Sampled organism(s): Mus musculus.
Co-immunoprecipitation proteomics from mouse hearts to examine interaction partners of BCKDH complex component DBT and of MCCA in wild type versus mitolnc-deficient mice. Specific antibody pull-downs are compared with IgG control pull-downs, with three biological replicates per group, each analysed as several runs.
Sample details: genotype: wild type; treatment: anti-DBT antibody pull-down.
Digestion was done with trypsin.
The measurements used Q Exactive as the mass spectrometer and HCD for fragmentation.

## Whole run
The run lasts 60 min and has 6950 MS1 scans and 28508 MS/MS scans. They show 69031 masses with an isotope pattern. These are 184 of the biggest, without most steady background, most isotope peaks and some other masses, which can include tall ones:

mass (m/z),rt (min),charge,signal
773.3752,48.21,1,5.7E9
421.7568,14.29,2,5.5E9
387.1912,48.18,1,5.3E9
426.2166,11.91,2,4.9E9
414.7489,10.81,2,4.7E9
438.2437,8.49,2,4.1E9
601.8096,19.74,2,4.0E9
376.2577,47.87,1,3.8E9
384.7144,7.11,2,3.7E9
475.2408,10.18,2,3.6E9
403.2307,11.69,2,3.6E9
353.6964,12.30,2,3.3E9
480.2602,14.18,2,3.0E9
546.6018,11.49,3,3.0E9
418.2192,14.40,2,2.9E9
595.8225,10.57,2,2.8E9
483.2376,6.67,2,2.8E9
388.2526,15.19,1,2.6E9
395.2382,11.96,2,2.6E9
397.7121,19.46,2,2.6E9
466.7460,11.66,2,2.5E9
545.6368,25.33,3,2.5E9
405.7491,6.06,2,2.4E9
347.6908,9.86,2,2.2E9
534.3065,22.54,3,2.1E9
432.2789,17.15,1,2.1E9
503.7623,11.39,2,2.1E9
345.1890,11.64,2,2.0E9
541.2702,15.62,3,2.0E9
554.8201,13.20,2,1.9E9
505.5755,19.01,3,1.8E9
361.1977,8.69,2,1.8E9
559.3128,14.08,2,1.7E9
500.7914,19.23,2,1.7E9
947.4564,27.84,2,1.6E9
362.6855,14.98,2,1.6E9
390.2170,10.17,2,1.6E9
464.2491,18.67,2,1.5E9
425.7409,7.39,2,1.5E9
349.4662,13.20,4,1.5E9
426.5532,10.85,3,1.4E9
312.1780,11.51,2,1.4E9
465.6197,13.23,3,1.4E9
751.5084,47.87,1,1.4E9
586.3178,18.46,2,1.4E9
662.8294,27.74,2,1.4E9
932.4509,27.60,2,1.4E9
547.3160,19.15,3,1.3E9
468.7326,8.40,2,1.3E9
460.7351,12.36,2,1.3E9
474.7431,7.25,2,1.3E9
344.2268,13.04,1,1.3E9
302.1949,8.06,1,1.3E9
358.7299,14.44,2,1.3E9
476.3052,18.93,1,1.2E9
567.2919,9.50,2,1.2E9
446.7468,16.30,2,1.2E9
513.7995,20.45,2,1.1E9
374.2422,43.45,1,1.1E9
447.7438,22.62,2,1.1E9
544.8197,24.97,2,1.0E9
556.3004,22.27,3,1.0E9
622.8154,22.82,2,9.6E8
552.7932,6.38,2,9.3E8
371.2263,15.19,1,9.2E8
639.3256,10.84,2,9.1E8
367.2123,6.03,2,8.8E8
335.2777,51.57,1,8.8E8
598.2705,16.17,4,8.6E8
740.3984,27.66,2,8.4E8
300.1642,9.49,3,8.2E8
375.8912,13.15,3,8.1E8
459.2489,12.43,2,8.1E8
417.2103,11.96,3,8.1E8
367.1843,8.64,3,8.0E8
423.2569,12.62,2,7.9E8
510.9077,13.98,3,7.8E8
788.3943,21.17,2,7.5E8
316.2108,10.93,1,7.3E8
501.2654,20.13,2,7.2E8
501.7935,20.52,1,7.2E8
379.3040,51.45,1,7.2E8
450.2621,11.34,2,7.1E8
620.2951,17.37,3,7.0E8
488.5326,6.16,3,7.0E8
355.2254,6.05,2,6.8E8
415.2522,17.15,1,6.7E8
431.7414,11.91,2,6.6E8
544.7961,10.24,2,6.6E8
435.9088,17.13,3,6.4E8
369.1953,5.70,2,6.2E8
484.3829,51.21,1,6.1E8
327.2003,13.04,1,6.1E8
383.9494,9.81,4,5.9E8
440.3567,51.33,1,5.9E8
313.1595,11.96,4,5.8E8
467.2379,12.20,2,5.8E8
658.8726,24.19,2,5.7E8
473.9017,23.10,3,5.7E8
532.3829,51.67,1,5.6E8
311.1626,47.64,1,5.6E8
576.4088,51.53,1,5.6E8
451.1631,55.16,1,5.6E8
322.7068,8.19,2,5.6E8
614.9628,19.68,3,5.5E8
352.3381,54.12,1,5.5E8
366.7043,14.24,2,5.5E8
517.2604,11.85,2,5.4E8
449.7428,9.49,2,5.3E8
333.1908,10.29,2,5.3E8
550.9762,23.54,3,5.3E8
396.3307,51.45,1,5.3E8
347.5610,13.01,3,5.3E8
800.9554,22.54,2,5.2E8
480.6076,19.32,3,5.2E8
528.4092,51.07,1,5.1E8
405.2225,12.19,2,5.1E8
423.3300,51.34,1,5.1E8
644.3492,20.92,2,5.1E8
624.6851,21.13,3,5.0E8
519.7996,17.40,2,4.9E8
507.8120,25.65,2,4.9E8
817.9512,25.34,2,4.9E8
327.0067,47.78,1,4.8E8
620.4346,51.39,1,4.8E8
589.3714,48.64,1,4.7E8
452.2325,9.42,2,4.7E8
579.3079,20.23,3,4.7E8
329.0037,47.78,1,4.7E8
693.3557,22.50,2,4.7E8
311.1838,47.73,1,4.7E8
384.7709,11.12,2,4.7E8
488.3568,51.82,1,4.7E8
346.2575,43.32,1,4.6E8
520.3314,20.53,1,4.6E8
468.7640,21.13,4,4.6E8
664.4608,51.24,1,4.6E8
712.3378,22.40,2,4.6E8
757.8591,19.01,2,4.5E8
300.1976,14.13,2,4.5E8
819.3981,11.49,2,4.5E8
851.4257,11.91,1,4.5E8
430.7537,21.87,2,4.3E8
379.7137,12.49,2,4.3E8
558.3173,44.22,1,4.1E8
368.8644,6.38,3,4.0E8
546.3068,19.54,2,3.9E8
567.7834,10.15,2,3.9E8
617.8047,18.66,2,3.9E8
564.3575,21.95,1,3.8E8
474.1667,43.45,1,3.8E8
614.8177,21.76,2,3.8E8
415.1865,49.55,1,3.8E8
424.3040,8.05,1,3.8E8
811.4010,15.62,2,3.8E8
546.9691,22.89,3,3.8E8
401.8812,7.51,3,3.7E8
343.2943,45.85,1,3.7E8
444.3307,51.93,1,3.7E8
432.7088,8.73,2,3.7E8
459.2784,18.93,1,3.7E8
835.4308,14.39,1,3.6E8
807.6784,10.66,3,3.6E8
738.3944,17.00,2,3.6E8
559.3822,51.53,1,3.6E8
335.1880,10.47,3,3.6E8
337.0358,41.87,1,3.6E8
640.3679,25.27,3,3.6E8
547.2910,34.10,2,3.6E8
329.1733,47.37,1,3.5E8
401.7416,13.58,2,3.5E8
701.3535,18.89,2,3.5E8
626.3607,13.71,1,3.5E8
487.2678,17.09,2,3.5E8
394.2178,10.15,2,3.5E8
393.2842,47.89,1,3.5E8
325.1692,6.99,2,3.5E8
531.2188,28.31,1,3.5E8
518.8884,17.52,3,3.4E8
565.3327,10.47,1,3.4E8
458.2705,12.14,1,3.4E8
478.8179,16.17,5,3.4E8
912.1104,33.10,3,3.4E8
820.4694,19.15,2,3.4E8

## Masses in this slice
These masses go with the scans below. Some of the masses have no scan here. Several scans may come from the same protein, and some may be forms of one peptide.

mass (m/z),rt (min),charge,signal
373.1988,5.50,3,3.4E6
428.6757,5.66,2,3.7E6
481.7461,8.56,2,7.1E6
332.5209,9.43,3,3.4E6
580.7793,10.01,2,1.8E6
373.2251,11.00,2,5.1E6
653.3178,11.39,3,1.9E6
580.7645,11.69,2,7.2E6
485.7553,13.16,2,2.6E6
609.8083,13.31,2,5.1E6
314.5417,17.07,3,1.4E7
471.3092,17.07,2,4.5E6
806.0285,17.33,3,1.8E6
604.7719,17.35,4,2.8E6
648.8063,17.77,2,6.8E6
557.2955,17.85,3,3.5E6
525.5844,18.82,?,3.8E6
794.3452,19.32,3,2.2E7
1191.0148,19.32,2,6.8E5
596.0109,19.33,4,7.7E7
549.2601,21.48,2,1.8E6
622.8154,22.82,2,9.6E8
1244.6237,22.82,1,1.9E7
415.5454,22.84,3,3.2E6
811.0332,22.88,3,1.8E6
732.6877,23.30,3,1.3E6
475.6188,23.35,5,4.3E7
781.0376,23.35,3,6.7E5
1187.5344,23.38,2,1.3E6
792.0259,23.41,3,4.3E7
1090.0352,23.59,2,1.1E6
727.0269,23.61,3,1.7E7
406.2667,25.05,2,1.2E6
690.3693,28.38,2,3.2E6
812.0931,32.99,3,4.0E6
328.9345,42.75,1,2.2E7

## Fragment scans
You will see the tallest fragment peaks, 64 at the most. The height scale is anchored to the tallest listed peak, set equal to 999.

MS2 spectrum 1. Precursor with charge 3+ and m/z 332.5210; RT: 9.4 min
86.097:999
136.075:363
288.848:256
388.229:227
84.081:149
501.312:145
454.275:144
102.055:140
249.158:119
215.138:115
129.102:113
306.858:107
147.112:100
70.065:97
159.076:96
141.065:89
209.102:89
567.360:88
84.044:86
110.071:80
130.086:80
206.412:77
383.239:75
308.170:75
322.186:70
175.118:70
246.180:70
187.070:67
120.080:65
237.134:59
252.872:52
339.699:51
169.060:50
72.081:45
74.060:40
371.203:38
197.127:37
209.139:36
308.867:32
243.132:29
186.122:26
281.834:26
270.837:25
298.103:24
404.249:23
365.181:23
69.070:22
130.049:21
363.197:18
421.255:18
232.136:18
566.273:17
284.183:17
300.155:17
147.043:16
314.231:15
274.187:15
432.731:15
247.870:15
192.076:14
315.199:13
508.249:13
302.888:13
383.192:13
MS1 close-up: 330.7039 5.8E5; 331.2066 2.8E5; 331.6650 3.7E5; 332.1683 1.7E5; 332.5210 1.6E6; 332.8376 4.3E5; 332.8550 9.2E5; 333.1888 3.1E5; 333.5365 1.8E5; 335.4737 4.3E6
Ranking:
* LQ[Deamidated]GEIAHVK, probability 0.99
From: Keratin, type II cytoskeletal 2 epidermal (KRT2, P35908, Homo sapiens) (or a close relative), a common contaminant
Peak identities: y1+ at 147.11, y1++ at 74.06, y2+ at 246.18, y3+ at 383.24, y4+ at 454.28, y5+ at 567.36, y5++ at 284.18, b2+ at 243.13, b3+ at 300.16, y1-H2O+ at 129.10, y1-NH3+ at 130.09, y6-H2O++ at 339.70, y8-H2O++ at 432.73, a2+ at 215.14, internal-AHV at 308.17, internal-IAH at 322.19, internal-IAHV at 421.26, imm(V) at 72.08, imm(E-H2O) at 84.04, imm(K-NH3) at 84.08, imm(L/I) at 86.10, imm(E) at 102.06, imm(H) at 110.07

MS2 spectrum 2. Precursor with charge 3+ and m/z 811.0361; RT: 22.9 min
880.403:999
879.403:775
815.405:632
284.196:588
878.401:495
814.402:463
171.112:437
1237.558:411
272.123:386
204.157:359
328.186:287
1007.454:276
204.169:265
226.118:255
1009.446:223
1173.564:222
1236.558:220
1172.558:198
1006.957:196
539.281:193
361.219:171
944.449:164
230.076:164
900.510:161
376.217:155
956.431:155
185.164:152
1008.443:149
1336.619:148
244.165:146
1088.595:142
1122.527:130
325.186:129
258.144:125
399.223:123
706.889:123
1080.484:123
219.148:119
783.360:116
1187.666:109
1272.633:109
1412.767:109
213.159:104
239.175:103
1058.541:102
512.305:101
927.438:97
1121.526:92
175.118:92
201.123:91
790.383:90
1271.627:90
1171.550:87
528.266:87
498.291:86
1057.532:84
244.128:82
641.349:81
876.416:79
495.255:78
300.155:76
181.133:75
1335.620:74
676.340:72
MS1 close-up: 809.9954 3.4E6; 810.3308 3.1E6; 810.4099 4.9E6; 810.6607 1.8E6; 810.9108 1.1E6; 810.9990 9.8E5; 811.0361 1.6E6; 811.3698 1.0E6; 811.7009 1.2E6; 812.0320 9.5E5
Ranking:
* GDVFTC[Carbamidomethyl]SVMH[Carbamidomethyl]EALHNHYTQK, probability 0.60
* GDVFTC[Carbamidomethyl]SVMHE[Carbamidomethyl]ALHNHYTQK, probability 0.05
The site of the modification is ambiguous.
Peak identities for the leading candidate: y3+ at 376.22, y4+ at 539.28, y5+ at 676.34, y6+ at 790.38, y7+ at 927.44, y12++ at 783.36, y14++ at 876.42, y15++ at 956.43, y16++ at 1006.96, y17++ at 1080.48, b3+ at 272.12, y2-NH3+ at 258.14, a3+ at 244.13, y16++ 13C at 1007.45

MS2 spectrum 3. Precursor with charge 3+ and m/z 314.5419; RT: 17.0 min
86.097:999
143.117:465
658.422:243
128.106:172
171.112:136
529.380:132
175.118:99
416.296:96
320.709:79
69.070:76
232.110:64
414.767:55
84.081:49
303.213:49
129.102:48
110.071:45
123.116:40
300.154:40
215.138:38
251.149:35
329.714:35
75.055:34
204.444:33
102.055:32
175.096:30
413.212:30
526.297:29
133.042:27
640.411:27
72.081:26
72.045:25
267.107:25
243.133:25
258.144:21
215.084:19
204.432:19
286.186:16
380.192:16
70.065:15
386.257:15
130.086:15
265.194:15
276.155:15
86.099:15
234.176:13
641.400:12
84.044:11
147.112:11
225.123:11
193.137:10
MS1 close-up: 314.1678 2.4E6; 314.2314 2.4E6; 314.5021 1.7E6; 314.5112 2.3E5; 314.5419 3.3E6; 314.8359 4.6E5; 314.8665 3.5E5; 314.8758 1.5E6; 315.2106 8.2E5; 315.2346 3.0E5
Ranking:
* IGIEIIKR, probability 0.99
From: 60 kDa heat shock protein, mitochondrial (Hspd1, P63038)
Peak identities: y1+ at 175.12, y2+ at 303.21, y3+ at 416.30, y4+ at 529.38, y4++ at 265.19, y5+ at 658.42, y5++ at 329.71, y6++ at 386.26, y7++ at 414.77, b2+ at 171.11, y2-NH3+ at 286.19, y5-H2O+ at 640.41, y5-NH3+ at 641.40, y5-H2O++ at 320.71, a2+ at 143.12, internal-IE-CO at 215.14, internal-IE-H2O at 225.12, internal-IE at 243.13, internal-GIE at 300.15, imm(E-H2O) at 84.04, imm(K-NH3) at 84.08, imm(L/I) at 86.10, imm(E) at 102.06

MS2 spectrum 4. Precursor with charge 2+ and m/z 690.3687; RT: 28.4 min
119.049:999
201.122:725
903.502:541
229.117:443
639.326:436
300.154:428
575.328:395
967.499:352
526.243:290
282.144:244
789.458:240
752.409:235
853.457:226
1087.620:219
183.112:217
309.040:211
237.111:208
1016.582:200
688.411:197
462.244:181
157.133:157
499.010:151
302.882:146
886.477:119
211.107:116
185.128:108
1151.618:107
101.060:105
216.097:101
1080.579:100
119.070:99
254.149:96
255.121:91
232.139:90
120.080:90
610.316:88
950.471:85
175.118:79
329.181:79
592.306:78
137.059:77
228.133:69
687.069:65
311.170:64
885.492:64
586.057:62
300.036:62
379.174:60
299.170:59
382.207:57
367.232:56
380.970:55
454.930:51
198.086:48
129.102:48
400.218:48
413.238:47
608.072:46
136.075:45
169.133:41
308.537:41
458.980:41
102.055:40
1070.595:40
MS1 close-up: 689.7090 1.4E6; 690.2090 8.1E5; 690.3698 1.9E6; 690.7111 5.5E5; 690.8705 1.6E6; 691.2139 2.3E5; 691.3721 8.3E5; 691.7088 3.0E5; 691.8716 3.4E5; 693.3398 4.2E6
Ranking:
* EVALNTIIFM[Oxidation]GR, probability 0.99
From: Antithrombin-III (SERPINC1, P41361, Bos taurus), a common contaminant
Peak identities: y1+ at 175.12, y2+ at 232.14, y3+ at 379.17, y4+ at 526.24, y5+ at 639.33, y6+ at 752.41, y7+ at 853.46, y8+ at 967.50, y9+ at 1080.58, y10+ at 1151.62, b2+ at 229.12, b3+ at 300.15, b4+ at 413.24, y4-CH4SO+ at 462.24, y5-CH4SO+ at 575.33, y6-CH4SO+ at 688.41, y7-CH4SO+ at 789.46, y8-CH4SO+ at 903.50, y8-NH3+ at 950.47, y9-CH4SO+ at 1016.58, y10-CH4SO+ at 1087.62, b2-H2O+ at 211.11, b3-H2O+ at 282.14, b6-H2O+ at 610.32, a1+ at 102.06, a2+ at 201.12, internal-AL-CO at 157.13, internal-AL at 185.13, internal-NT-H2O at 198.09, internal-NT at 216.10, internal-LN at 228.13, internal-ALN at 299.17, internal-LNT-H2O at 311.17, internal-LNT at 329.18, internal-ALNT at 400.22, imm(F) at 120.08

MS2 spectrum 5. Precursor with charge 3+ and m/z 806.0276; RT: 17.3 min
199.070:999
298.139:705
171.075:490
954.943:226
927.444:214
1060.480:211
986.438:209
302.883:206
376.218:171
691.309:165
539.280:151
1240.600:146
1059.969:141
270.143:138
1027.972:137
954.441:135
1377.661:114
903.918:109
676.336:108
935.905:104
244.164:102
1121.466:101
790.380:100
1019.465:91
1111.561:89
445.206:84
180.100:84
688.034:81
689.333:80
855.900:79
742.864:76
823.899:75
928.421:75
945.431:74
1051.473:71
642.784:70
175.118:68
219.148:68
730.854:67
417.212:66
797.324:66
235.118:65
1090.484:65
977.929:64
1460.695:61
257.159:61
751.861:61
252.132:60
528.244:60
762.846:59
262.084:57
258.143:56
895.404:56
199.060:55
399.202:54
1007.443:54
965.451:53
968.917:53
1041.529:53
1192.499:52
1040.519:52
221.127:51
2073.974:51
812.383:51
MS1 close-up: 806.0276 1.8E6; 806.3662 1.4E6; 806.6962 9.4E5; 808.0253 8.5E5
Ranking:
* [Delta:H(2)C(2)]-GDVFTC[Carbamidomethyl]SVM[Oxidation]HEALHNHYTQK, probability 0.90
Peak identities: y3+ at 376.22, y4+ at 539.28, y4++ at 270.14, y5+ at 676.34, y6+ at 790.38, y7+ at 927.44, y8+ at 1040.52, y9+ at 1111.56, y10+ at 1240.60, y11+ at 1377.66, y11++ at 689.33, y12++ at 762.85, y13++ at 812.38, y14++ at 855.90, y15++ at 935.91, y16++ at 986.44, y17++ at 1059.97, b2+ at 199.07, b3+ at 298.14, b4+ at 445.21, y2-H2O+ at 257.16, y2-NH3+ at 258.14, y3-NH3++ at 180.10, y12-CH4SO+ at 1460.70, y12-CH4SO++ at 730.85, y14-CH4SO++ at 823.90, y15-CH4SO++ at 903.92, y16-CH4SO++ at 954.44, y16-NH3++ at 977.93, y17-CH4SO++ at 1027.97, b5-H2O+ at 528.24, a2+ at 171.08, a4+ at 417.21, internal-TC[Carbamidomethyl] at 262.08, y16-CH4SO++ 13C at 954.94, y8+ 13C at 1041.53, y17++ 13C at 1060.48

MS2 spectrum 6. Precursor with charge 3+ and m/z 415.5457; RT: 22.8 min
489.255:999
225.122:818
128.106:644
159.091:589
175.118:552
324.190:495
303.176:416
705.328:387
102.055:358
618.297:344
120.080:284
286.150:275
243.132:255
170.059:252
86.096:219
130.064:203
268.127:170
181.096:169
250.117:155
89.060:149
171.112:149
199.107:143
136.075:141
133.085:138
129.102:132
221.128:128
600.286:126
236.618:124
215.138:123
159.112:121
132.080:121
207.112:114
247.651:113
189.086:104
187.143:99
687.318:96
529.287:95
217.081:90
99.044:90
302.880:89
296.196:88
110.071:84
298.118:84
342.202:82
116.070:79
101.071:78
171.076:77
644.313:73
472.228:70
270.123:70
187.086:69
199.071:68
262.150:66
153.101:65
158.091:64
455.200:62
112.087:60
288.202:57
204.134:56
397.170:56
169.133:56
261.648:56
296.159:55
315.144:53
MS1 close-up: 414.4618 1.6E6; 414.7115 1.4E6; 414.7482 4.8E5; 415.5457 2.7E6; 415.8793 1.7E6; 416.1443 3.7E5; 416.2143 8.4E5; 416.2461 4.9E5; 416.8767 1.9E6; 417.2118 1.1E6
Ranking:
* [Acetyl]-LSVPTSEWQR, probability 0.90
Peak identities: y1+ at 175.12, y2+ at 303.18, y3+ at 489.26, y4+ at 618.30, y5+ at 705.33, b2+ at 243.13, b3+ at 342.20, y1-NH3+ at 158.09, y2-NH3+ at 286.15, y3-NH3+ at 472.23, y3-NH3++ at 236.62, y4-H2O+ at 600.29, y5-H2O+ at 687.32, b2-H2O+ at 225.12, b3-H2O+ at 324.19, a1+ at 128.11, a2+ at 215.14, internal-TS-H2O at 171.08, internal-PT-CO at 171.11, internal-PT-H2O at 181.10, internal-TS at 189.09, internal-SE-H2O at 199.07, internal-PT at 199.11, internal-SE at 217.08, internal-WQ at 315.14, imm(L/I) at 86.10, imm(Q) at 101.07, imm(E) at 102.06, imm(R-NH3) at 112.09, imm(W) at 159.09

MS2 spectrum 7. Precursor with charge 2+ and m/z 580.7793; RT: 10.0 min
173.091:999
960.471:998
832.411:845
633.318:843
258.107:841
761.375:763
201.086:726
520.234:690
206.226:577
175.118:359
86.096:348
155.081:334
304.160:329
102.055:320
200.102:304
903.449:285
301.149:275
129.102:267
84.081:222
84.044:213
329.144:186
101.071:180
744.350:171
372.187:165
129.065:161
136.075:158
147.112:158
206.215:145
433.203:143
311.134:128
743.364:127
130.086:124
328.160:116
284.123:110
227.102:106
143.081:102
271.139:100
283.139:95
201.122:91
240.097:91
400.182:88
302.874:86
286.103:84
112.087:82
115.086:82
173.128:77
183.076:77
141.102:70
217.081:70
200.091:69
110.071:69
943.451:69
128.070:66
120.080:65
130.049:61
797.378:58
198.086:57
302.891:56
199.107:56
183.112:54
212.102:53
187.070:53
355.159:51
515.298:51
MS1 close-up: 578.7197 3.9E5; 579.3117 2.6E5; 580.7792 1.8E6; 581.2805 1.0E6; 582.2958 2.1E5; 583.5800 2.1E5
Ranking:
* AEGAAQLSEER, probability 0.99
From: Bcl-2-like protein 13 (Bcl2l13, P59017)
Peak identities: y1+ at 175.12, y2+ at 304.16, y3+ at 433.20, y4+ at 520.23, y5+ at 633.32, y6+ at 761.38, y7+ at 832.41, y8+ at 903.45, y9+ at 960.47, b2+ at 201.09, b3+ at 258.11, b4+ at 329.14, b5+ at 400.18, y6-H2O+ at 743.36, y6-NH3+ at 744.35, y6-H2O++ at 372.19, y9-NH3+ at 943.45, b2-H2O+ at 183.08, b3-H2O+ at 240.10, b4-H2O+ at 311.13, a2+ at 173.09, a4+ at 301.15, internal-AA-CO at 115.09, internal-GA at 129.07, internal-AA at 143.08, internal-LS-CO at 173.13, internal-LS-H2O at 183.11, internal-EG at 187.07, internal-AQ at 200.10, internal-LS at 201.12, internal-SE at 217.08, internal-AAQ at 271.14, internal-GAAQ at 328.16, imm(E-H2O) at 84.04, imm(L/I) at 86.10, imm(Q) at 101.07, imm(E) at 102.06, imm(R-NH3) at 112.09

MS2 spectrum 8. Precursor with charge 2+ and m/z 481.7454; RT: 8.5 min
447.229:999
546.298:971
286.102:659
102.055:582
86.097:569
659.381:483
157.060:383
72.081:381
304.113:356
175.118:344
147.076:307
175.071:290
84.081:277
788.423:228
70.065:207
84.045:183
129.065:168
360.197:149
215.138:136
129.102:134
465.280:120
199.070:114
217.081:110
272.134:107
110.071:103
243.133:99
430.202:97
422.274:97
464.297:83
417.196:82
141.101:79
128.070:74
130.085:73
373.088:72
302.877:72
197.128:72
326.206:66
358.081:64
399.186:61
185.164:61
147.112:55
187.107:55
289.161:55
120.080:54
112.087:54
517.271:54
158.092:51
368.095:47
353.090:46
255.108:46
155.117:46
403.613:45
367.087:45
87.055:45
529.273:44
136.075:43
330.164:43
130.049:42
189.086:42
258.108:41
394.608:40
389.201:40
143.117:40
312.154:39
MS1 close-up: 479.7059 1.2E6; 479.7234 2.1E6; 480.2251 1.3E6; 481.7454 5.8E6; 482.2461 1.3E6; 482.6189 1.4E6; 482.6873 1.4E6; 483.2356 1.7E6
Ranking:
* SSELVSANR, probability 0.99
From: Antithrombin-III (SERPINC1, P41361, Bos taurus), a common contaminant
Peak identities: y1+ at 175.12, y2+ at 289.16, y3+ at 360.20, y4+ at 447.23, y5+ at 546.30, y6+ at 659.38, y7+ at 788.42, b2+ at 175.07, b3+ at 304.11, b4+ at 417.20, y1-NH3+ at 158.09, y2-NH3+ at 272.13, y4-NH3+ at 430.20, y5-NH3+ at 529.27, b2-H2O+ at 157.06, b3-H2O+ at 286.10, b4-H2O+ at 399.19, a2+ at 147.08, a4+ at 389.20, internal-VS at 187.11, internal-SE-CO at 189.09, internal-SE-H2O at 199.07, internal-EL-CO at 215.14, internal-SE at 217.08, internal-EL at 243.13, internal-SEL-H2O at 312.15, internal-SEL at 330.16, imm(V) at 72.08, imm(E-H2O) at 84.05, imm(L/I) at 86.10, imm(N) at 87.06, imm(E) at 102.06, imm(R-NH3) at 112.09

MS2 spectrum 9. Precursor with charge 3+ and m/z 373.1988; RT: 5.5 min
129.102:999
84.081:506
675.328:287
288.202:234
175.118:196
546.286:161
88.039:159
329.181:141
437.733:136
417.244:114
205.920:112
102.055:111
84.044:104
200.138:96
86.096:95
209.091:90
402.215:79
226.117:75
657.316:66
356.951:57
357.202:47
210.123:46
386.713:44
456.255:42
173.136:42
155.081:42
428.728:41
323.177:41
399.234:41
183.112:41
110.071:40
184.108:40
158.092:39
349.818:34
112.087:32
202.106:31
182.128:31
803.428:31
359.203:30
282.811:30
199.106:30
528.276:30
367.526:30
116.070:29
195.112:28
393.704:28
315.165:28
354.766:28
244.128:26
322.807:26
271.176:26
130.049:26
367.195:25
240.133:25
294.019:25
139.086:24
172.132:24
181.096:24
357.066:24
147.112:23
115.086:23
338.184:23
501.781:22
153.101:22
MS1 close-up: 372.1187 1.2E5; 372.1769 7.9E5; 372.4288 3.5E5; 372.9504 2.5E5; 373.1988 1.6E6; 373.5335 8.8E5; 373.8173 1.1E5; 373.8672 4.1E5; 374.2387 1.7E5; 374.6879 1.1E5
Ranking:
* DKAKEEELR, probability 0.99
From: KH domain-containing, RNA-binding, signal transduction-associated protein 1 (Khdrbs1, Q60749) (or a close relative)
Peak identities: y1+ at 175.12, y2+ at 288.20, y3+ at 417.24, y4+ at 546.29, y5+ at 675.33, y6+ at 803.43, y6++ at 402.22, y7++ at 437.73, y8++ at 501.78, b2+ at 244.13, b3+ at 315.17, y1-NH3+ at 158.09, y2-NH3+ at 271.18, y3-H2O+ at 399.23, y4-H2O+ at 528.28, y5-H2O+ at 657.32, y6-NH3++ at 393.70, y7-H2O++ at 428.73, b2-H2O+ at 226.12, a1+ at 88.04, precursor-H2O+++ at 367.20, precursor-NH3+++ at 367.53, internal-AKE at 329.18, imm(E-H2O) at 84.04, imm(K-NH3) at 84.08, imm(L/I) at 86.10, imm(E) at 102.06, imm(R-NH3) at 112.09

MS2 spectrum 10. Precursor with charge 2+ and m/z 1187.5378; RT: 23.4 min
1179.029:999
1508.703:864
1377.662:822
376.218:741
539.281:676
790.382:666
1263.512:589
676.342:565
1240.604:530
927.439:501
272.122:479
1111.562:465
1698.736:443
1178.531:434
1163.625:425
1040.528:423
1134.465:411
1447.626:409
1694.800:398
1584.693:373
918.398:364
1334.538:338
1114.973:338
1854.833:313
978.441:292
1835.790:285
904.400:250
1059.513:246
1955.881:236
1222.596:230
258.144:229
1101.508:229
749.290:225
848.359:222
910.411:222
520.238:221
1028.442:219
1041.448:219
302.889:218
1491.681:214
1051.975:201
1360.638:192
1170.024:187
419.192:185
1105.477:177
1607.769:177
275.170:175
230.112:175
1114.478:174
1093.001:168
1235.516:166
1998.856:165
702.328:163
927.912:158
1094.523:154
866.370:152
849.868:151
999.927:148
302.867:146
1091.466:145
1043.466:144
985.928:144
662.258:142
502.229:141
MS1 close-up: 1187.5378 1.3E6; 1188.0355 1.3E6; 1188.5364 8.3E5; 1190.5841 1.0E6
Compared with scan 5, the neutral mass is about 42.00 Da lighter. The peaks in common include that scan's y4+, y5+, y6+, y7+, y8+, y9+, y10+ and y11+.
Ranking:
* GDVFTC[Carbamidomethyl]SVMHEALHNHYTQK, probability 0.99
Peak identities: y2+ at 275.17, y3+ at 376.22, y4+ at 539.28, y5+ at 676.34, y6+ at 790.38, y7+ at 927.44, y8+ at 1040.53, y9+ at 1111.56, y10+ at 1240.60, y11+ at 1377.66, y12+ at 1508.70, y13+ at 1607.77, y14+ at 1694.80, y15+ at 1854.83, y15++ at 927.91, y16+ at 1955.88, y16++ at 978.44, y17++ at 1051.98, y18++ at 1101.51, b3+ at 272.12, b4+ at 419.19, b5+ at 520.24, b8+ at 866.37, b10+ at 1134.47, b11+ at 1263.51, b12+ at 1334.54, b13+ at 1447.63, b14+ at 1584.69, b15+ at 1698.74, b15++ at 849.87, b16+ at 1835.79, b16++ at 918.40, b17+ at 1998.86, b17++ at 999.93, b19++ at 1114.48, y2-NH3+ at 258.14, y7-NH3+ at 910.41, y9-NH3+ at 1094.52, y10-H2O+ at 1222.60, y11-NH3+ at 1360.64, y12-NH3+ at 1491.68, y17-NH3++ at 1043.47, y18-NH3++ at 1093.00, b5-H2O+ at 502.23, b6-H2O+ at 662.26, b7-H2O+ at 749.29, b8-H2O+ at 848.36, b18-H2O++ at 1041.45, b19-H2O++ at 1105.48, a11+ at 1235.52, precursor-H2O++ at 1178.53, precursor-NH3++ at 1179.03, internal-TQ at 230.11, b19++ 13C at 1114.97

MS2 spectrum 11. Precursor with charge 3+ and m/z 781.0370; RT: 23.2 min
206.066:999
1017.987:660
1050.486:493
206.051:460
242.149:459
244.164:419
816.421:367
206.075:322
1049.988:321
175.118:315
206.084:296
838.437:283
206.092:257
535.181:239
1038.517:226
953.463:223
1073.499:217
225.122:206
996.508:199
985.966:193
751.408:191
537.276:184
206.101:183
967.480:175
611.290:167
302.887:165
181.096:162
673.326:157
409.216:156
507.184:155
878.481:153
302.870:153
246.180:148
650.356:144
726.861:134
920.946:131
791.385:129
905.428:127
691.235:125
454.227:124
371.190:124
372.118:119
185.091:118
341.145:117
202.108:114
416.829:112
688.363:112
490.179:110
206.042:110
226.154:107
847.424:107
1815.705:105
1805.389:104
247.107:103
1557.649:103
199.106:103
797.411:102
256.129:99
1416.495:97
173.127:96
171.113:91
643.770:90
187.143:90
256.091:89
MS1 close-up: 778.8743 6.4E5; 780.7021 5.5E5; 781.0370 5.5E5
Ranking:
* LQEEM[Oxidation]LQREEAESTLQSFR via the M+1 peak, probability 0.70
* LQEEM[Oxidation]LQ[Deamidated]REEAESTLQSFR, probability 0.05
The extra dalton could be deamidation or an isotope peak.
From: Vimentin (Vim, P20152), if the peptide is right
Peak identities for the leading candidate: y1+ at 175.12, y3+ at 409.22, y4+ at 537.28, y5+ at 650.36, y6+ at 751.41, y7+ at 838.44, y8+ at 967.48, y9+ at 1038.52, y12++ at 726.86, y14++ at 847.42, y15++ at 920.95, y17++ at 1049.99, b2+ at 242.15, b3+ at 371.19, y17-CH4SO++ at 1017.99, b2-NH3+ at 225.12, y17++ 13C at 1050.49

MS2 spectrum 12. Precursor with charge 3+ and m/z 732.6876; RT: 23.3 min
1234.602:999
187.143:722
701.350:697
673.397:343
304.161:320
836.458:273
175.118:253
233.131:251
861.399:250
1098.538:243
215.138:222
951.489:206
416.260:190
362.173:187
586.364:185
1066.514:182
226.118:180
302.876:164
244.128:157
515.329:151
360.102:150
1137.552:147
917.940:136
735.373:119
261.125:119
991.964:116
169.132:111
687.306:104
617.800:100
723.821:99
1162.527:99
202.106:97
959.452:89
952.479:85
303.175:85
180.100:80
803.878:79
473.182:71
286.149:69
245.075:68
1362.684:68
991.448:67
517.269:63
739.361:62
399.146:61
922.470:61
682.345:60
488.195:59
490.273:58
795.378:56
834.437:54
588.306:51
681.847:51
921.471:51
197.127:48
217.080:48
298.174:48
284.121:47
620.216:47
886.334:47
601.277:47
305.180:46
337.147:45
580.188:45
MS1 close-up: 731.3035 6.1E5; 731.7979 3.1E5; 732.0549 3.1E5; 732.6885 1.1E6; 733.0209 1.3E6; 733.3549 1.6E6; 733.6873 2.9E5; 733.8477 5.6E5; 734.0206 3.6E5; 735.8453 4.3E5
Ranking:
* TLM[Oxidation]LN[Deamidated]EDKPADDYSAVLQR, probability 0.98
From: Sarcalumenin (Srl, Q7TQ48)
Peak identities: y1+ at 175.12, y2+ at 303.18, y3+ at 416.26, y4+ at 515.33, y5+ at 586.36, y6+ at 673.40, y7+ at 836.46, y8+ at 951.49, y9+ at 1066.51, y10+ at 1137.55, y11+ at 1234.60, y11++ at 617.80, y12+ at 1362.68, y12++ at 681.85, y13++ at 739.36, y14++ at 803.88, y15++ at 861.40, y16++ at 917.94, y17++ at 991.45, b2+ at 215.14, b3+ at 362.17, y2-NH3+ at 286.15, y14-NH3++ at 795.38, y17-CH4SO++ at 959.45, b2-H2O+ at 197.13, b3-CH4SO+ at 298.17, a2+ at 187.14, internal-N[Deamidated]E-CO at 217.08, internal-LM[Oxidation]-CO at 233.13, internal-DK at 244.13, internal-N[Deamidated]E at 245.08, internal-LM[Oxidation] at 261.13, internal-PAD at 284.12, internal-N[Deamidated]ED at 360.10, internal-PADD at 399.15, internal-LN[Deamidated]ED at 473.18, internal-N[Deamidated]EDK at 488.20, y12++ 13C at 682.35

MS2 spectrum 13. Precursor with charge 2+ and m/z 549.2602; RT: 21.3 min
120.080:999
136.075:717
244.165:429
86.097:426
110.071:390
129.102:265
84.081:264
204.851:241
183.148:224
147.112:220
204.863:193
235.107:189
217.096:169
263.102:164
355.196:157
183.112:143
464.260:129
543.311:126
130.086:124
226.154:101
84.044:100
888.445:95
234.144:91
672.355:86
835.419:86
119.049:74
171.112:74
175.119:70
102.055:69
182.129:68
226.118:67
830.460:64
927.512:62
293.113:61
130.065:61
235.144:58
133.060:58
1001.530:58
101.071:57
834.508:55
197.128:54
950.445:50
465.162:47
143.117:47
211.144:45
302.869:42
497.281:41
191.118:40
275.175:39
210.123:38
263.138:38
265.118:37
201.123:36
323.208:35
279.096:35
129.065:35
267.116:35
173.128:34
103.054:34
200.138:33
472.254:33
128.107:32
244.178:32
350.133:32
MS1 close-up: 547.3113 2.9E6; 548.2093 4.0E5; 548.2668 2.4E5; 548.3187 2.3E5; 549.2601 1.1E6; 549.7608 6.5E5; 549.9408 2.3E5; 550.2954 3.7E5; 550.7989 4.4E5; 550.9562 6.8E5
Ranking:
* FDYEGLEPK, probability 0.99
From: Phosphoglucomutase-like protein 5 (Pgm5, Q8BZF8)
Peak identities: y1+ at 147.11, y2+ at 244.17, y5+ at 543.31, y6+ at 672.36, y7+ at 835.42, y8+ at 950.45, b2+ at 263.10, y1-H2O+ at 129.10, y1-NH3+ at 130.09, y2-H2O+ at 226.15, y3-H2O+ at 355.20, a2+ at 235.11, internal-GL-CO at 143.12, internal-GL at 171.11, internal-YE-CO at 265.12, internal-DY at 279.10, internal-YE at 293.11, internal-YEG at 350.13, internal-DYEG at 465.16, imm(E-H2O) at 84.04, imm(K-NH3) at 84.08, imm(L/I) at 86.10, imm(E) at 102.06, imm(F) at 120.08, imm(Y) at 136.08

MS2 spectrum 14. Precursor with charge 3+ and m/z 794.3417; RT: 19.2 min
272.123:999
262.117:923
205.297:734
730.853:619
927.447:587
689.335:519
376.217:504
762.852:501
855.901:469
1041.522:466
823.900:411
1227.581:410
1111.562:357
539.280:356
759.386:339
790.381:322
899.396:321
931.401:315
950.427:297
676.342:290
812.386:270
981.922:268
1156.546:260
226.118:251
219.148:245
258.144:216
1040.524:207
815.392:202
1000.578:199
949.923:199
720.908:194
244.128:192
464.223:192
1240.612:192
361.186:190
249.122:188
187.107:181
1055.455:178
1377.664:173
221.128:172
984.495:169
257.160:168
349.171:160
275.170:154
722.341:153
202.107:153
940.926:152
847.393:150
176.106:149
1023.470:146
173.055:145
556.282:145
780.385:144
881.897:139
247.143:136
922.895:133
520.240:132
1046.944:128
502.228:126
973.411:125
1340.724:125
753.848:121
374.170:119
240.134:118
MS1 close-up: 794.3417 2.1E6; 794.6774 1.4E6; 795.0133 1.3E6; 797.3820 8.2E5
Against scan 10, this peptide measures about 6.94 Da heavier. The peaks in common include that scan's y4+, y5+, y6+, y7+, y8+, y9+, y10+ and y11+. Moved by the same mass, divided by the ion's charge: that scan's y15++ to 931.40, y16++ to 981.92, y17++ to 1055.46.
Ranking:
* GDVFTC[Trioxidation]SVM[Oxidation]HEALHNHYTQK, probability 0.90
Peak identities: y2+ at 275.17, y3+ at 376.22, y4+ at 539.28, y5+ at 676.34, y6+ at 790.38, y7+ at 927.45, y7++ at 464.22, y8+ at 1040.52, y9+ at 1111.56, y9++ at 556.28, y10+ at 1240.61, y11+ at 1377.66, y11++ at 689.34, y12++ at 762.85, y13++ at 812.39, y14++ at 855.90, y15++ at 931.40, y16++ at 981.92, y17++ at 1055.46, b2+ at 173.06, b3+ at 272.12, b5+ at 520.24, y2-H2O+ at 257.16, y2-NH3+ at 258.14, y12-CH4SO++ at 730.85, y12-H2O++ at 753.85, y13-CH4SO++ at 780.39, y14-CH4SO++ at 823.90, y14-NH3++ at 847.39, y15-CH4SO++ at 899.40, y16-CH4SO++ at 949.92, y16-NH3++ at 973.41, y17-NH3++ at 1046.94, b5-H2O+ at 502.23, a3+ at 244.13, internal-SV at 187.11, internal-VF-CO at 219.15, internal-FT-CO at 221.13, internal-VF at 247.14, internal-FT at 249.12, y16-CH4SO++ 13C at 950.43

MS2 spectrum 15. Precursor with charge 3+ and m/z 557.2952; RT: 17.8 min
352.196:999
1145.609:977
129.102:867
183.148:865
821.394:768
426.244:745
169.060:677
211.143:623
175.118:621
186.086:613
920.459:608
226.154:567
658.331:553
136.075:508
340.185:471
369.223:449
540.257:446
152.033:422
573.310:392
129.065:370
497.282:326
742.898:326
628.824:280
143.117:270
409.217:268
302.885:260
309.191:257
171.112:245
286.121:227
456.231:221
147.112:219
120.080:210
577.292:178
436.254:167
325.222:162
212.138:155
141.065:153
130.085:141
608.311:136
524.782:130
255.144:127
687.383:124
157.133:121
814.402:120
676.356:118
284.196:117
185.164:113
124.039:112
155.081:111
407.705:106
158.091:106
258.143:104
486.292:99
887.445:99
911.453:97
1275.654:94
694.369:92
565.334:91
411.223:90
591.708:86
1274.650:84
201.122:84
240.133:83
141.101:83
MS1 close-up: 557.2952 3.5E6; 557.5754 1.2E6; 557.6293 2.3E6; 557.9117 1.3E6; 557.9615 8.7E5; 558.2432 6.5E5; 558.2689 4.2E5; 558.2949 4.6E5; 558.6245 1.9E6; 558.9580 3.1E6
Ranking:
* GQPLEPKVYTMGPPR, probability 0.99
Peak identities: y1+ at 175.12, y3+ at 369.22, y4+ at 426.24, y6+ at 658.33, y7+ at 821.39, y8+ at 920.46, y9++ at 524.78, y10+ at 1145.61, y10++ at 573.31, y11+ at 1274.65, y12++ at 694.37, y13++ at 742.90, b2+ at 186.09, y3-NH3+ at 352.20, y4-NH3+ at 409.22, y5-NH3+ at 540.26, y11-H2O++ at 628.82, b2-NH3+ at 169.06, a2+ at 158.09, a3+ at 255.14, internal-GP at 155.08, internal-PL-CO at 183.15, internal-PL at 211.14, internal-PK at 226.15, internal-MGP at 286.12, internal-PKV at 325.22, internal-PLE at 340.19, internal-PLEPK at 565.33, imm(Y) at 136.08, y11+ 13C at 1275.65

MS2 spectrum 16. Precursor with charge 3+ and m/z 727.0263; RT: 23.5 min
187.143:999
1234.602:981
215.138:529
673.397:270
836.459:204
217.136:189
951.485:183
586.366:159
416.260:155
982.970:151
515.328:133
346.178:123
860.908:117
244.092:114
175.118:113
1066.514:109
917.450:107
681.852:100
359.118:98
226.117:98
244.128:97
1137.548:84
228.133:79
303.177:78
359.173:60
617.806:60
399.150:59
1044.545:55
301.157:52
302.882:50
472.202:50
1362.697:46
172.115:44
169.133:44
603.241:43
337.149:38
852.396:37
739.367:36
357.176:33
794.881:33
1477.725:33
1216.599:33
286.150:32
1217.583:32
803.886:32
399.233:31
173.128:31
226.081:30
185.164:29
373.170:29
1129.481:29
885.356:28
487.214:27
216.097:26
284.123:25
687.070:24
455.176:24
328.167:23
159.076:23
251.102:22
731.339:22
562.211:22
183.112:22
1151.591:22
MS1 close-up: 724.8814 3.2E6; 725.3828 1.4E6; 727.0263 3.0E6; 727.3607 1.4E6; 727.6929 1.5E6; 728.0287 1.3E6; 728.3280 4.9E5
Against scan 12, the neutral mass is about 16.98 Da lighter. Shared peaks include that scan's y9+, y10+, y11+, y11++, y12+, y12++, y13++ and y14++. Moved by the same mass, divided by the ion's charge: that scan's y17++ to 982.97.
Ranking:
* TLMLNEDKPADDYSAVLQR, probability 0.99
From: Sarcalumenin (Srl, Q7TQ48)
Peak identities: y1+ at 175.12, y2+ at 303.18, y3+ at 416.26, y4+ at 515.33, y5+ at 586.37, y6+ at 673.40, y7+ at 836.46, y8+ at 951.49, y9+ at 1066.51, y10+ at 1137.55, y11+ at 1234.60, y11++ at 617.81, y12+ at 1362.70, y12++ at 681.85, y13+ at 1477.73, y13++ at 739.37, y14++ at 803.89, y15++ at 860.91, y16++ at 917.45, y17++ at 982.97, b2+ at 215.14, b3+ at 346.18, y2-NH3+ at 286.15, y3-NH3+ at 399.23, y11-H2O+ at 1216.60, y11-NH3+ at 1217.58, y14-H2O++ at 794.88, y15-NH3++ at 852.40, b3-H2O+ at 328.17, a2+ at 187.14, internal-SA at 159.08, internal-NE-CO at 216.10, internal-NE-H2O at 226.08, internal-LN at 228.13, internal-NE at 244.09, internal-DK at 244.13, internal-YS at 251.10, internal-PAD at 284.12, internal-LNE at 357.18, internal-NED at 359.12, internal-MLN at 359.17, internal-EDK at 373.17, internal-PADD at 399.15, internal-LNED at 472.20, internal-NEDK at 487.21, internal-PADDY at 562.21

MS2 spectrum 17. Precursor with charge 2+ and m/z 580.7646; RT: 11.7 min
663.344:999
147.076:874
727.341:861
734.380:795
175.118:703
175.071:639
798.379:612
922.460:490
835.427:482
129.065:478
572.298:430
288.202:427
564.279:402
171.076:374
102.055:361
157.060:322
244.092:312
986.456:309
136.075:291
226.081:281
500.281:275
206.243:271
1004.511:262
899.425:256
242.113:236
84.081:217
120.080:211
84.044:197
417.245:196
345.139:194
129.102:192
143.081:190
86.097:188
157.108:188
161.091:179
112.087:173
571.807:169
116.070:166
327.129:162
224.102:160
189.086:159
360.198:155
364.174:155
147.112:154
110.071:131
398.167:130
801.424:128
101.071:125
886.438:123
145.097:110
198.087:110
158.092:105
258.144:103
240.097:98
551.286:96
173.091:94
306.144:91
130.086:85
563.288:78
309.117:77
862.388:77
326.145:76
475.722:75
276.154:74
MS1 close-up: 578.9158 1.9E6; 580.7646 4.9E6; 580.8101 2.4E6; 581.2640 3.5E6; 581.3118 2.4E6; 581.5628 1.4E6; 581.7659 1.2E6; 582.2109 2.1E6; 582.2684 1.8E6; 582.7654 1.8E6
Ranking: no confident match

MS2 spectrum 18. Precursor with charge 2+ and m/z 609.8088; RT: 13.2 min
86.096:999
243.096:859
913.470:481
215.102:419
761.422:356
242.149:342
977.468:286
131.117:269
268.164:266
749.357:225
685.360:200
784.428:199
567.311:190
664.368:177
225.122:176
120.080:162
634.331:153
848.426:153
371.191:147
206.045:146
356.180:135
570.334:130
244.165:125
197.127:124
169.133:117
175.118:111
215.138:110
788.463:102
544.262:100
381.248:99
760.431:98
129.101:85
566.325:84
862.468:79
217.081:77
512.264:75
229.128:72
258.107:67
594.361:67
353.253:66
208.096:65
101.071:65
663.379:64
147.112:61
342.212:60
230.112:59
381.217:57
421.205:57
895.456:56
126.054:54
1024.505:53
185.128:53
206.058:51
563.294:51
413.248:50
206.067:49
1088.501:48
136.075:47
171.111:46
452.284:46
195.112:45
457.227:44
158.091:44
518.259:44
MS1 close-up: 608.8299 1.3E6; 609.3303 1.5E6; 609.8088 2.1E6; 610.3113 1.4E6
Ranking:
* IQEVDAQM[Oxidation]LR, probability 0.99
From: Cytochrome b-c1 complex subunit 1, mitochondrial (Uqcrc1, Q9CZ13)
Peak identities: y1+ at 175.12, y4+ at 563.29, y5+ at 634.33, y6+ at 749.36, y7+ at 848.43, y8+ at 977.47, b2+ at 242.15, b3+ at 371.19, y1-NH3+ at 158.09, y5-CH4SO+ at 570.33, y6-CH4SO+ at 685.36, y7-CH4SO+ at 784.43, y8-CH4SO+ at 913.47, y9-NH3+ at 1088.50, y9-H2O++ at 544.26, b2-NH3+ at 225.12, imm(L/I) at 86.10, imm(Q) at 101.07

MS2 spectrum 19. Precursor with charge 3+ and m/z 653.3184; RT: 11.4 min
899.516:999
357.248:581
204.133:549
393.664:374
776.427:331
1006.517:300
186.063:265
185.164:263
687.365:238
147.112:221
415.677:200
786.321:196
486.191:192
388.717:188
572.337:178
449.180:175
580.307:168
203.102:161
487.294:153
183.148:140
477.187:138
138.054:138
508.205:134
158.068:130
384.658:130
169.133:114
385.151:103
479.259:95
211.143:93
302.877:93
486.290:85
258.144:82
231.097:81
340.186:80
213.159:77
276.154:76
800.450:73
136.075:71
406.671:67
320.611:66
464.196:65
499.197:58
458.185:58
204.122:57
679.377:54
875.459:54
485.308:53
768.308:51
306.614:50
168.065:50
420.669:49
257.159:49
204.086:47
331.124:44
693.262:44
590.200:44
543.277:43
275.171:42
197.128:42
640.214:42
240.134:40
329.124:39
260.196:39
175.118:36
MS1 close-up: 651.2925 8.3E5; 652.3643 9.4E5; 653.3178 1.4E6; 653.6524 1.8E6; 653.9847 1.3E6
Ranking: unidentified

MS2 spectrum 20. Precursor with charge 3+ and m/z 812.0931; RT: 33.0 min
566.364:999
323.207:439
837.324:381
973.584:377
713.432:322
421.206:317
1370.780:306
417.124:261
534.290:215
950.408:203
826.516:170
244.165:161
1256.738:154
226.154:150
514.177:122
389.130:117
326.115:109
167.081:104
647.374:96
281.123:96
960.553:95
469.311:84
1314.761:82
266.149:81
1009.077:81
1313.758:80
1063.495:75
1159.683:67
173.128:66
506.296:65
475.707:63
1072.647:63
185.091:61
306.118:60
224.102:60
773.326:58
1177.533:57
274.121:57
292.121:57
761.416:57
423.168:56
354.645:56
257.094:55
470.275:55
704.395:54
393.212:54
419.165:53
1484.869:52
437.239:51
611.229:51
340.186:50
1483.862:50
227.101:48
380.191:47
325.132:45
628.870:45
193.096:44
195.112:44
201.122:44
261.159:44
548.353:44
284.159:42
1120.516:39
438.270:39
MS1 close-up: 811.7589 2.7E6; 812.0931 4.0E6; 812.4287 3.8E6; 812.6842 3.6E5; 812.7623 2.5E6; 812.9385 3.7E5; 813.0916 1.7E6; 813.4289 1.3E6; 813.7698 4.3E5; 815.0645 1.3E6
Ranking:
* DSKC[Carbamidomethyl]IIQMSGSTTTIVNPKQPK via the M+1 peak, probability 0.20
* SIATVEM[Oxidation]VIDGATGQLPHKTPPR, probability 0.05
More than one sequence is compatible with the scan.
From: Kinesin-like protein KIF1A (Kif1a, P33173), if the peptide is right
Peak identities for the leading candidate: y2+ at 244.17, y12+ at 1313.76, y13+ at 1370.78, b9+ at 1063.50, b10+ at 1120.52, y2-H2O+ at 226.15, y12+ 13C at 1314.76

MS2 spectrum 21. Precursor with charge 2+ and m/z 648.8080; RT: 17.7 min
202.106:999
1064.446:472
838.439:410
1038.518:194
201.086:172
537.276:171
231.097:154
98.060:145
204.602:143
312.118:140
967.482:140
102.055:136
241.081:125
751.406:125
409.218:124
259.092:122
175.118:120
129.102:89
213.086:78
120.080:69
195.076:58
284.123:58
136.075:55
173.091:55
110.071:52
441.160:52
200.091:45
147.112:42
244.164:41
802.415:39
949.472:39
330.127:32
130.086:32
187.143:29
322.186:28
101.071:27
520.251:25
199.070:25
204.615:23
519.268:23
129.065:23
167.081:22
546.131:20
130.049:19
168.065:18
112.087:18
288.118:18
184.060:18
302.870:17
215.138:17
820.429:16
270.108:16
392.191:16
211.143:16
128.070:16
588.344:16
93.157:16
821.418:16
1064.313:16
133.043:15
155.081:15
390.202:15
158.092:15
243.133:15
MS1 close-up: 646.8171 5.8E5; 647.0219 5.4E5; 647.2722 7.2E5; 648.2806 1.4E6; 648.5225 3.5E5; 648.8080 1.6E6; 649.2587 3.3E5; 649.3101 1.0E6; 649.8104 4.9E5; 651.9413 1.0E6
Ranking:
* EEAESTLQSFR, probability 0.99
From: Vimentin (Vim, P20152)
Peak identities: y1+ at 175.12, y2+ at 322.19, y3+ at 409.22, y4+ at 537.28, y6+ at 751.41, y7+ at 838.44, y8+ at 967.48, y9+ at 1038.52, b2+ at 259.09, b3+ at 330.13, y1-NH3+ at 158.09, y3-NH3+ at 392.19, y4-H2O+ at 519.27, y4-NH3+ at 520.25, y7-H2O+ at 820.43, y7-NH3+ at 821.42, y8-H2O+ at 949.47, b2-H2O+ at 241.08, b3-H2O+ at 312.12, b4-H2O+ at 441.16, a1+ at 102.06, a2+ at 231.10, internal-EA-CO at 173.09, internal-TL-CO at 187.14, internal-EA at 201.09, internal-TL at 215.14, internal-AES-H2O at 270.11, internal-AES at 288.12, imm(Q) at 101.07, imm(R-NH3) at 112.09, imm(F) at 120.08

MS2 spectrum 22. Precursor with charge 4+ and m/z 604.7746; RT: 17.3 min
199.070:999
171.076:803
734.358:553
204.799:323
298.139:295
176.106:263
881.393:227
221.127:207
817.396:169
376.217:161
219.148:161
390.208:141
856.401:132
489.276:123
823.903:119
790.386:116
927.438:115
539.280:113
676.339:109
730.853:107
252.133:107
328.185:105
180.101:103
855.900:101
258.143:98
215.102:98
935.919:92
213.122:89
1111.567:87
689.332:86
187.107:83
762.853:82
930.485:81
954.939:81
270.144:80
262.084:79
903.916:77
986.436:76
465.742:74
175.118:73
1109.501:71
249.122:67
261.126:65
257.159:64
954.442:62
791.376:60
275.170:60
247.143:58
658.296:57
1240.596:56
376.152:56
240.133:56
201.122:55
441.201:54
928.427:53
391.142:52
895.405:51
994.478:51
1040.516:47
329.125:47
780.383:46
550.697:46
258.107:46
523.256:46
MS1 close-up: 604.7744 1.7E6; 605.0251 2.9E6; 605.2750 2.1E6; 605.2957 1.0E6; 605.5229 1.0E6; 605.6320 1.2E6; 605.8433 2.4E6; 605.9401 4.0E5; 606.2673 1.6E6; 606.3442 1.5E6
The same neutral mass as scan 5, in a different charge state and at about the same time. Shared peaks include that scan's y8+, y9+, y10+, y11++, y12++, y14++, y15++ and y16++.
Ranking:
* [Delta:H(2)C(2)]-GDVFTC[Carbamidomethyl]SVM[Oxidation]HEALHNHYTQK, probability 0.85
Peak identities: y2+ at 275.17, y3+ at 376.22, y4+ at 539.28, y4++ at 270.14, y5+ at 676.34, y6+ at 790.39, y7+ at 927.44, y8+ at 1040.52, y9+ at 1111.57, y10+ at 1240.60, y11++ at 689.33, y12++ at 762.85, y14++ at 855.90, y15++ at 935.92, y16++ at 986.44, y18++ at 1109.50, b2+ at 199.07, b3+ at 298.14, y2-H2O+ at 257.16, y2-NH3+ at 258.14, y3-NH3++ at 180.10, y12-CH4SO++ at 730.85, y14-CH4SO++ at 823.90, y15-CH4SO++ at 903.92, y16-CH4SO++ at 954.44, a2+ at 171.08, internal-SV at 187.11, internal-DV at 215.10, internal-VF-CO at 219.15, internal-FT-CO at 221.13, internal-VF at 247.14, internal-FT at 249.12, internal-TC[Carbamidomethyl] at 262.08, y14++ 13C at 856.40, y16-CH4SO++ 13C at 954.94

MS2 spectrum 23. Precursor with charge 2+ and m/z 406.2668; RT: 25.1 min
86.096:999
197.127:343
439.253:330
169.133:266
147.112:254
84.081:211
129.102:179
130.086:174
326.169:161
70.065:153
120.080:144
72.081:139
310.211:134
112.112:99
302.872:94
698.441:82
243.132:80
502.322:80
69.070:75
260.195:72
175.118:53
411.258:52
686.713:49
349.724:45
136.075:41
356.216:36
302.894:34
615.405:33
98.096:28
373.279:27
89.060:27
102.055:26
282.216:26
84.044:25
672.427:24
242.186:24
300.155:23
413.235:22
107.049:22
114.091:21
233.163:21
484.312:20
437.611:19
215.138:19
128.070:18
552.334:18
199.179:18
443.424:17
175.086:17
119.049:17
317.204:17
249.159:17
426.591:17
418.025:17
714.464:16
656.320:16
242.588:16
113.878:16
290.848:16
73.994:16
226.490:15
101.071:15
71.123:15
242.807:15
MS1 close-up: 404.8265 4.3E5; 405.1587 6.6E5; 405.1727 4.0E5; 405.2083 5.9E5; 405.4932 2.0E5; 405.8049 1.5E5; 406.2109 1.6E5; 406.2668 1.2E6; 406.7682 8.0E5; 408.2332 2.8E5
Ranking:
* [Delta:H(2)C(2)]-IGIEIIK, probability 0.85
From: 60 kDa heat shock protein, mitochondrial (Hspd1, P63038)
Peak identities: y1+ at 147.11, y2+ at 260.20, y3+ at 373.28, y4+ at 502.32, y5+ at 615.41, y6+ at 672.43, b2+ at 197.13, b3+ at 310.21, b4+ at 439.25, b5+ at 552.33, y1-H2O+ at 129.10, y1-NH3+ at 130.09, y2-H2O+ at 242.19, y4-H2O+ at 484.31, a1+ at 112.11, a2+ at 169.13, a3+ at 282.22, a4+ at 411.26, internal-IE-CO at 215.14, internal-IE at 243.13, internal-GIE at 300.16, internal-IEI at 356.22, internal-GIEI at 413.24, imm(E-H2O) at 84.04, imm(K-NH3) at 84.08, imm(L/I) at 86.10, imm(E) at 102.06

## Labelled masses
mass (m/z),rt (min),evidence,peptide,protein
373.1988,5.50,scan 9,DKAKEEELR,Khdrbs1 (or a close relative)
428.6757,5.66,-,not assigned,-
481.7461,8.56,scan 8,SSELVSANR,"SERPINC1 of Bos taurus, a contaminant"
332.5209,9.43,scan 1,LQ[Deamidated]GEIAHVK,"KRT2 of Homo sapiens (or a close relative), a contaminant"
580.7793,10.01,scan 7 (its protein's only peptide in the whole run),AEGAAQLSEER,Bcl2l13 (rests on one peptide)
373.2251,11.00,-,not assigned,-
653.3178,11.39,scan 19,not assigned,-
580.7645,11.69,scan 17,not assigned,-
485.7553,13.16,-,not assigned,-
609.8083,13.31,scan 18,IQEVDAQM[Oxidation]LR,Uqcrc1
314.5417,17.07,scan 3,IGIEIIKR,Hspd1
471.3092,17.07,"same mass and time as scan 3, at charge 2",IGIEIIKR,Hspd1
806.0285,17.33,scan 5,[Delta:H(2)C(2)]-GDVFTC[Carbamidomethyl]SVM[Oxidation]HEALHNHYTQK,-
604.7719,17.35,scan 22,[Delta:H(2)C(2)]-GDVFTC[Carbamidomethyl]SVM[Oxidation]HEALHNHYTQK,-
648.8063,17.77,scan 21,EEAESTLQSFR,Vim
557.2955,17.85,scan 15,GQPLEPKVYTMGPPR,-
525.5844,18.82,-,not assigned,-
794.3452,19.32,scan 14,GDVFTC[Trioxidation]SVM[Oxidation]HEALHNHYTQK,-
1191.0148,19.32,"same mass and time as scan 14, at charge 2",GDVFTC[Trioxidation]SVM[Oxidation]HEALHNHYTQK,-
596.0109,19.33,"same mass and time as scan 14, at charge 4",GDVFTC[Trioxidation]SVM[Oxidation]HEALHNHYTQK,-
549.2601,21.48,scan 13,FDYEGLEPK,Pgm5
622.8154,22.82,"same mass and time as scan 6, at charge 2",[Acetyl]-LSVPTSEWQR,-
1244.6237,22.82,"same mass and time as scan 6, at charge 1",[Acetyl]-LSVPTSEWQR,-
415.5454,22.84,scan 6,[Acetyl]-LSVPTSEWQR,-
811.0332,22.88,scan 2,GDVFTC[Carbamidomethyl]SVMH[Carbamidomethyl]EALHNHYTQK (uncertain),-
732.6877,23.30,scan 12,TLM[Oxidation]LN[Deamidated]EDKPADDYSAVLQR,Srl
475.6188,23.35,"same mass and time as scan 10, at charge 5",GDVFTC[Carbamidomethyl]SVMHEALHNHYTQK,-
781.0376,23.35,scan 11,LQEEM[Oxidation]LQREEAESTLQSFR via the M+1 peak (uncertain),"Vim, if the peptide is right"
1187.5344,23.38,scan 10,GDVFTC[Carbamidomethyl]SVMHEALHNHYTQK,-
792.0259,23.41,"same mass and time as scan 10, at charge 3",GDVFTC[Carbamidomethyl]SVMHEALHNHYTQK,-
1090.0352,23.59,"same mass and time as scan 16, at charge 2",TLMLNEDKPADDYSAVLQR,Srl
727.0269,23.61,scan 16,TLMLNEDKPADDYSAVLQR,Srl
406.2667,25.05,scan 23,[Delta:H(2)C(2)]-IGIEIIK,Hspd1
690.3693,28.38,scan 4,EVALNTIIFM[Oxidation]GR,"SERPINC1 of Bos taurus, a contaminant"
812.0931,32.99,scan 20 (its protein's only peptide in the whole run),DSKC[Carbamidomethyl]IIQMSGSTTTIVNPKQPK via the M+1 peak (only a guess),"Kif1a, if the peptide is right (rests on one peptide)"
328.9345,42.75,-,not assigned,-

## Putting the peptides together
- Scans 3 and 23: 2 peptides of 60 kDa heat shock protein, mitochondrial (Hspd1, P63038). These scans cover residues 463-470 of its 573 residues.
- Scans 4 and 8: 2 peptides of Antithrombin-III (SERPINC1, P41361, Bos taurus), a common contaminant. These scans cover residues 170-178 and 447-458 of its 465 residues.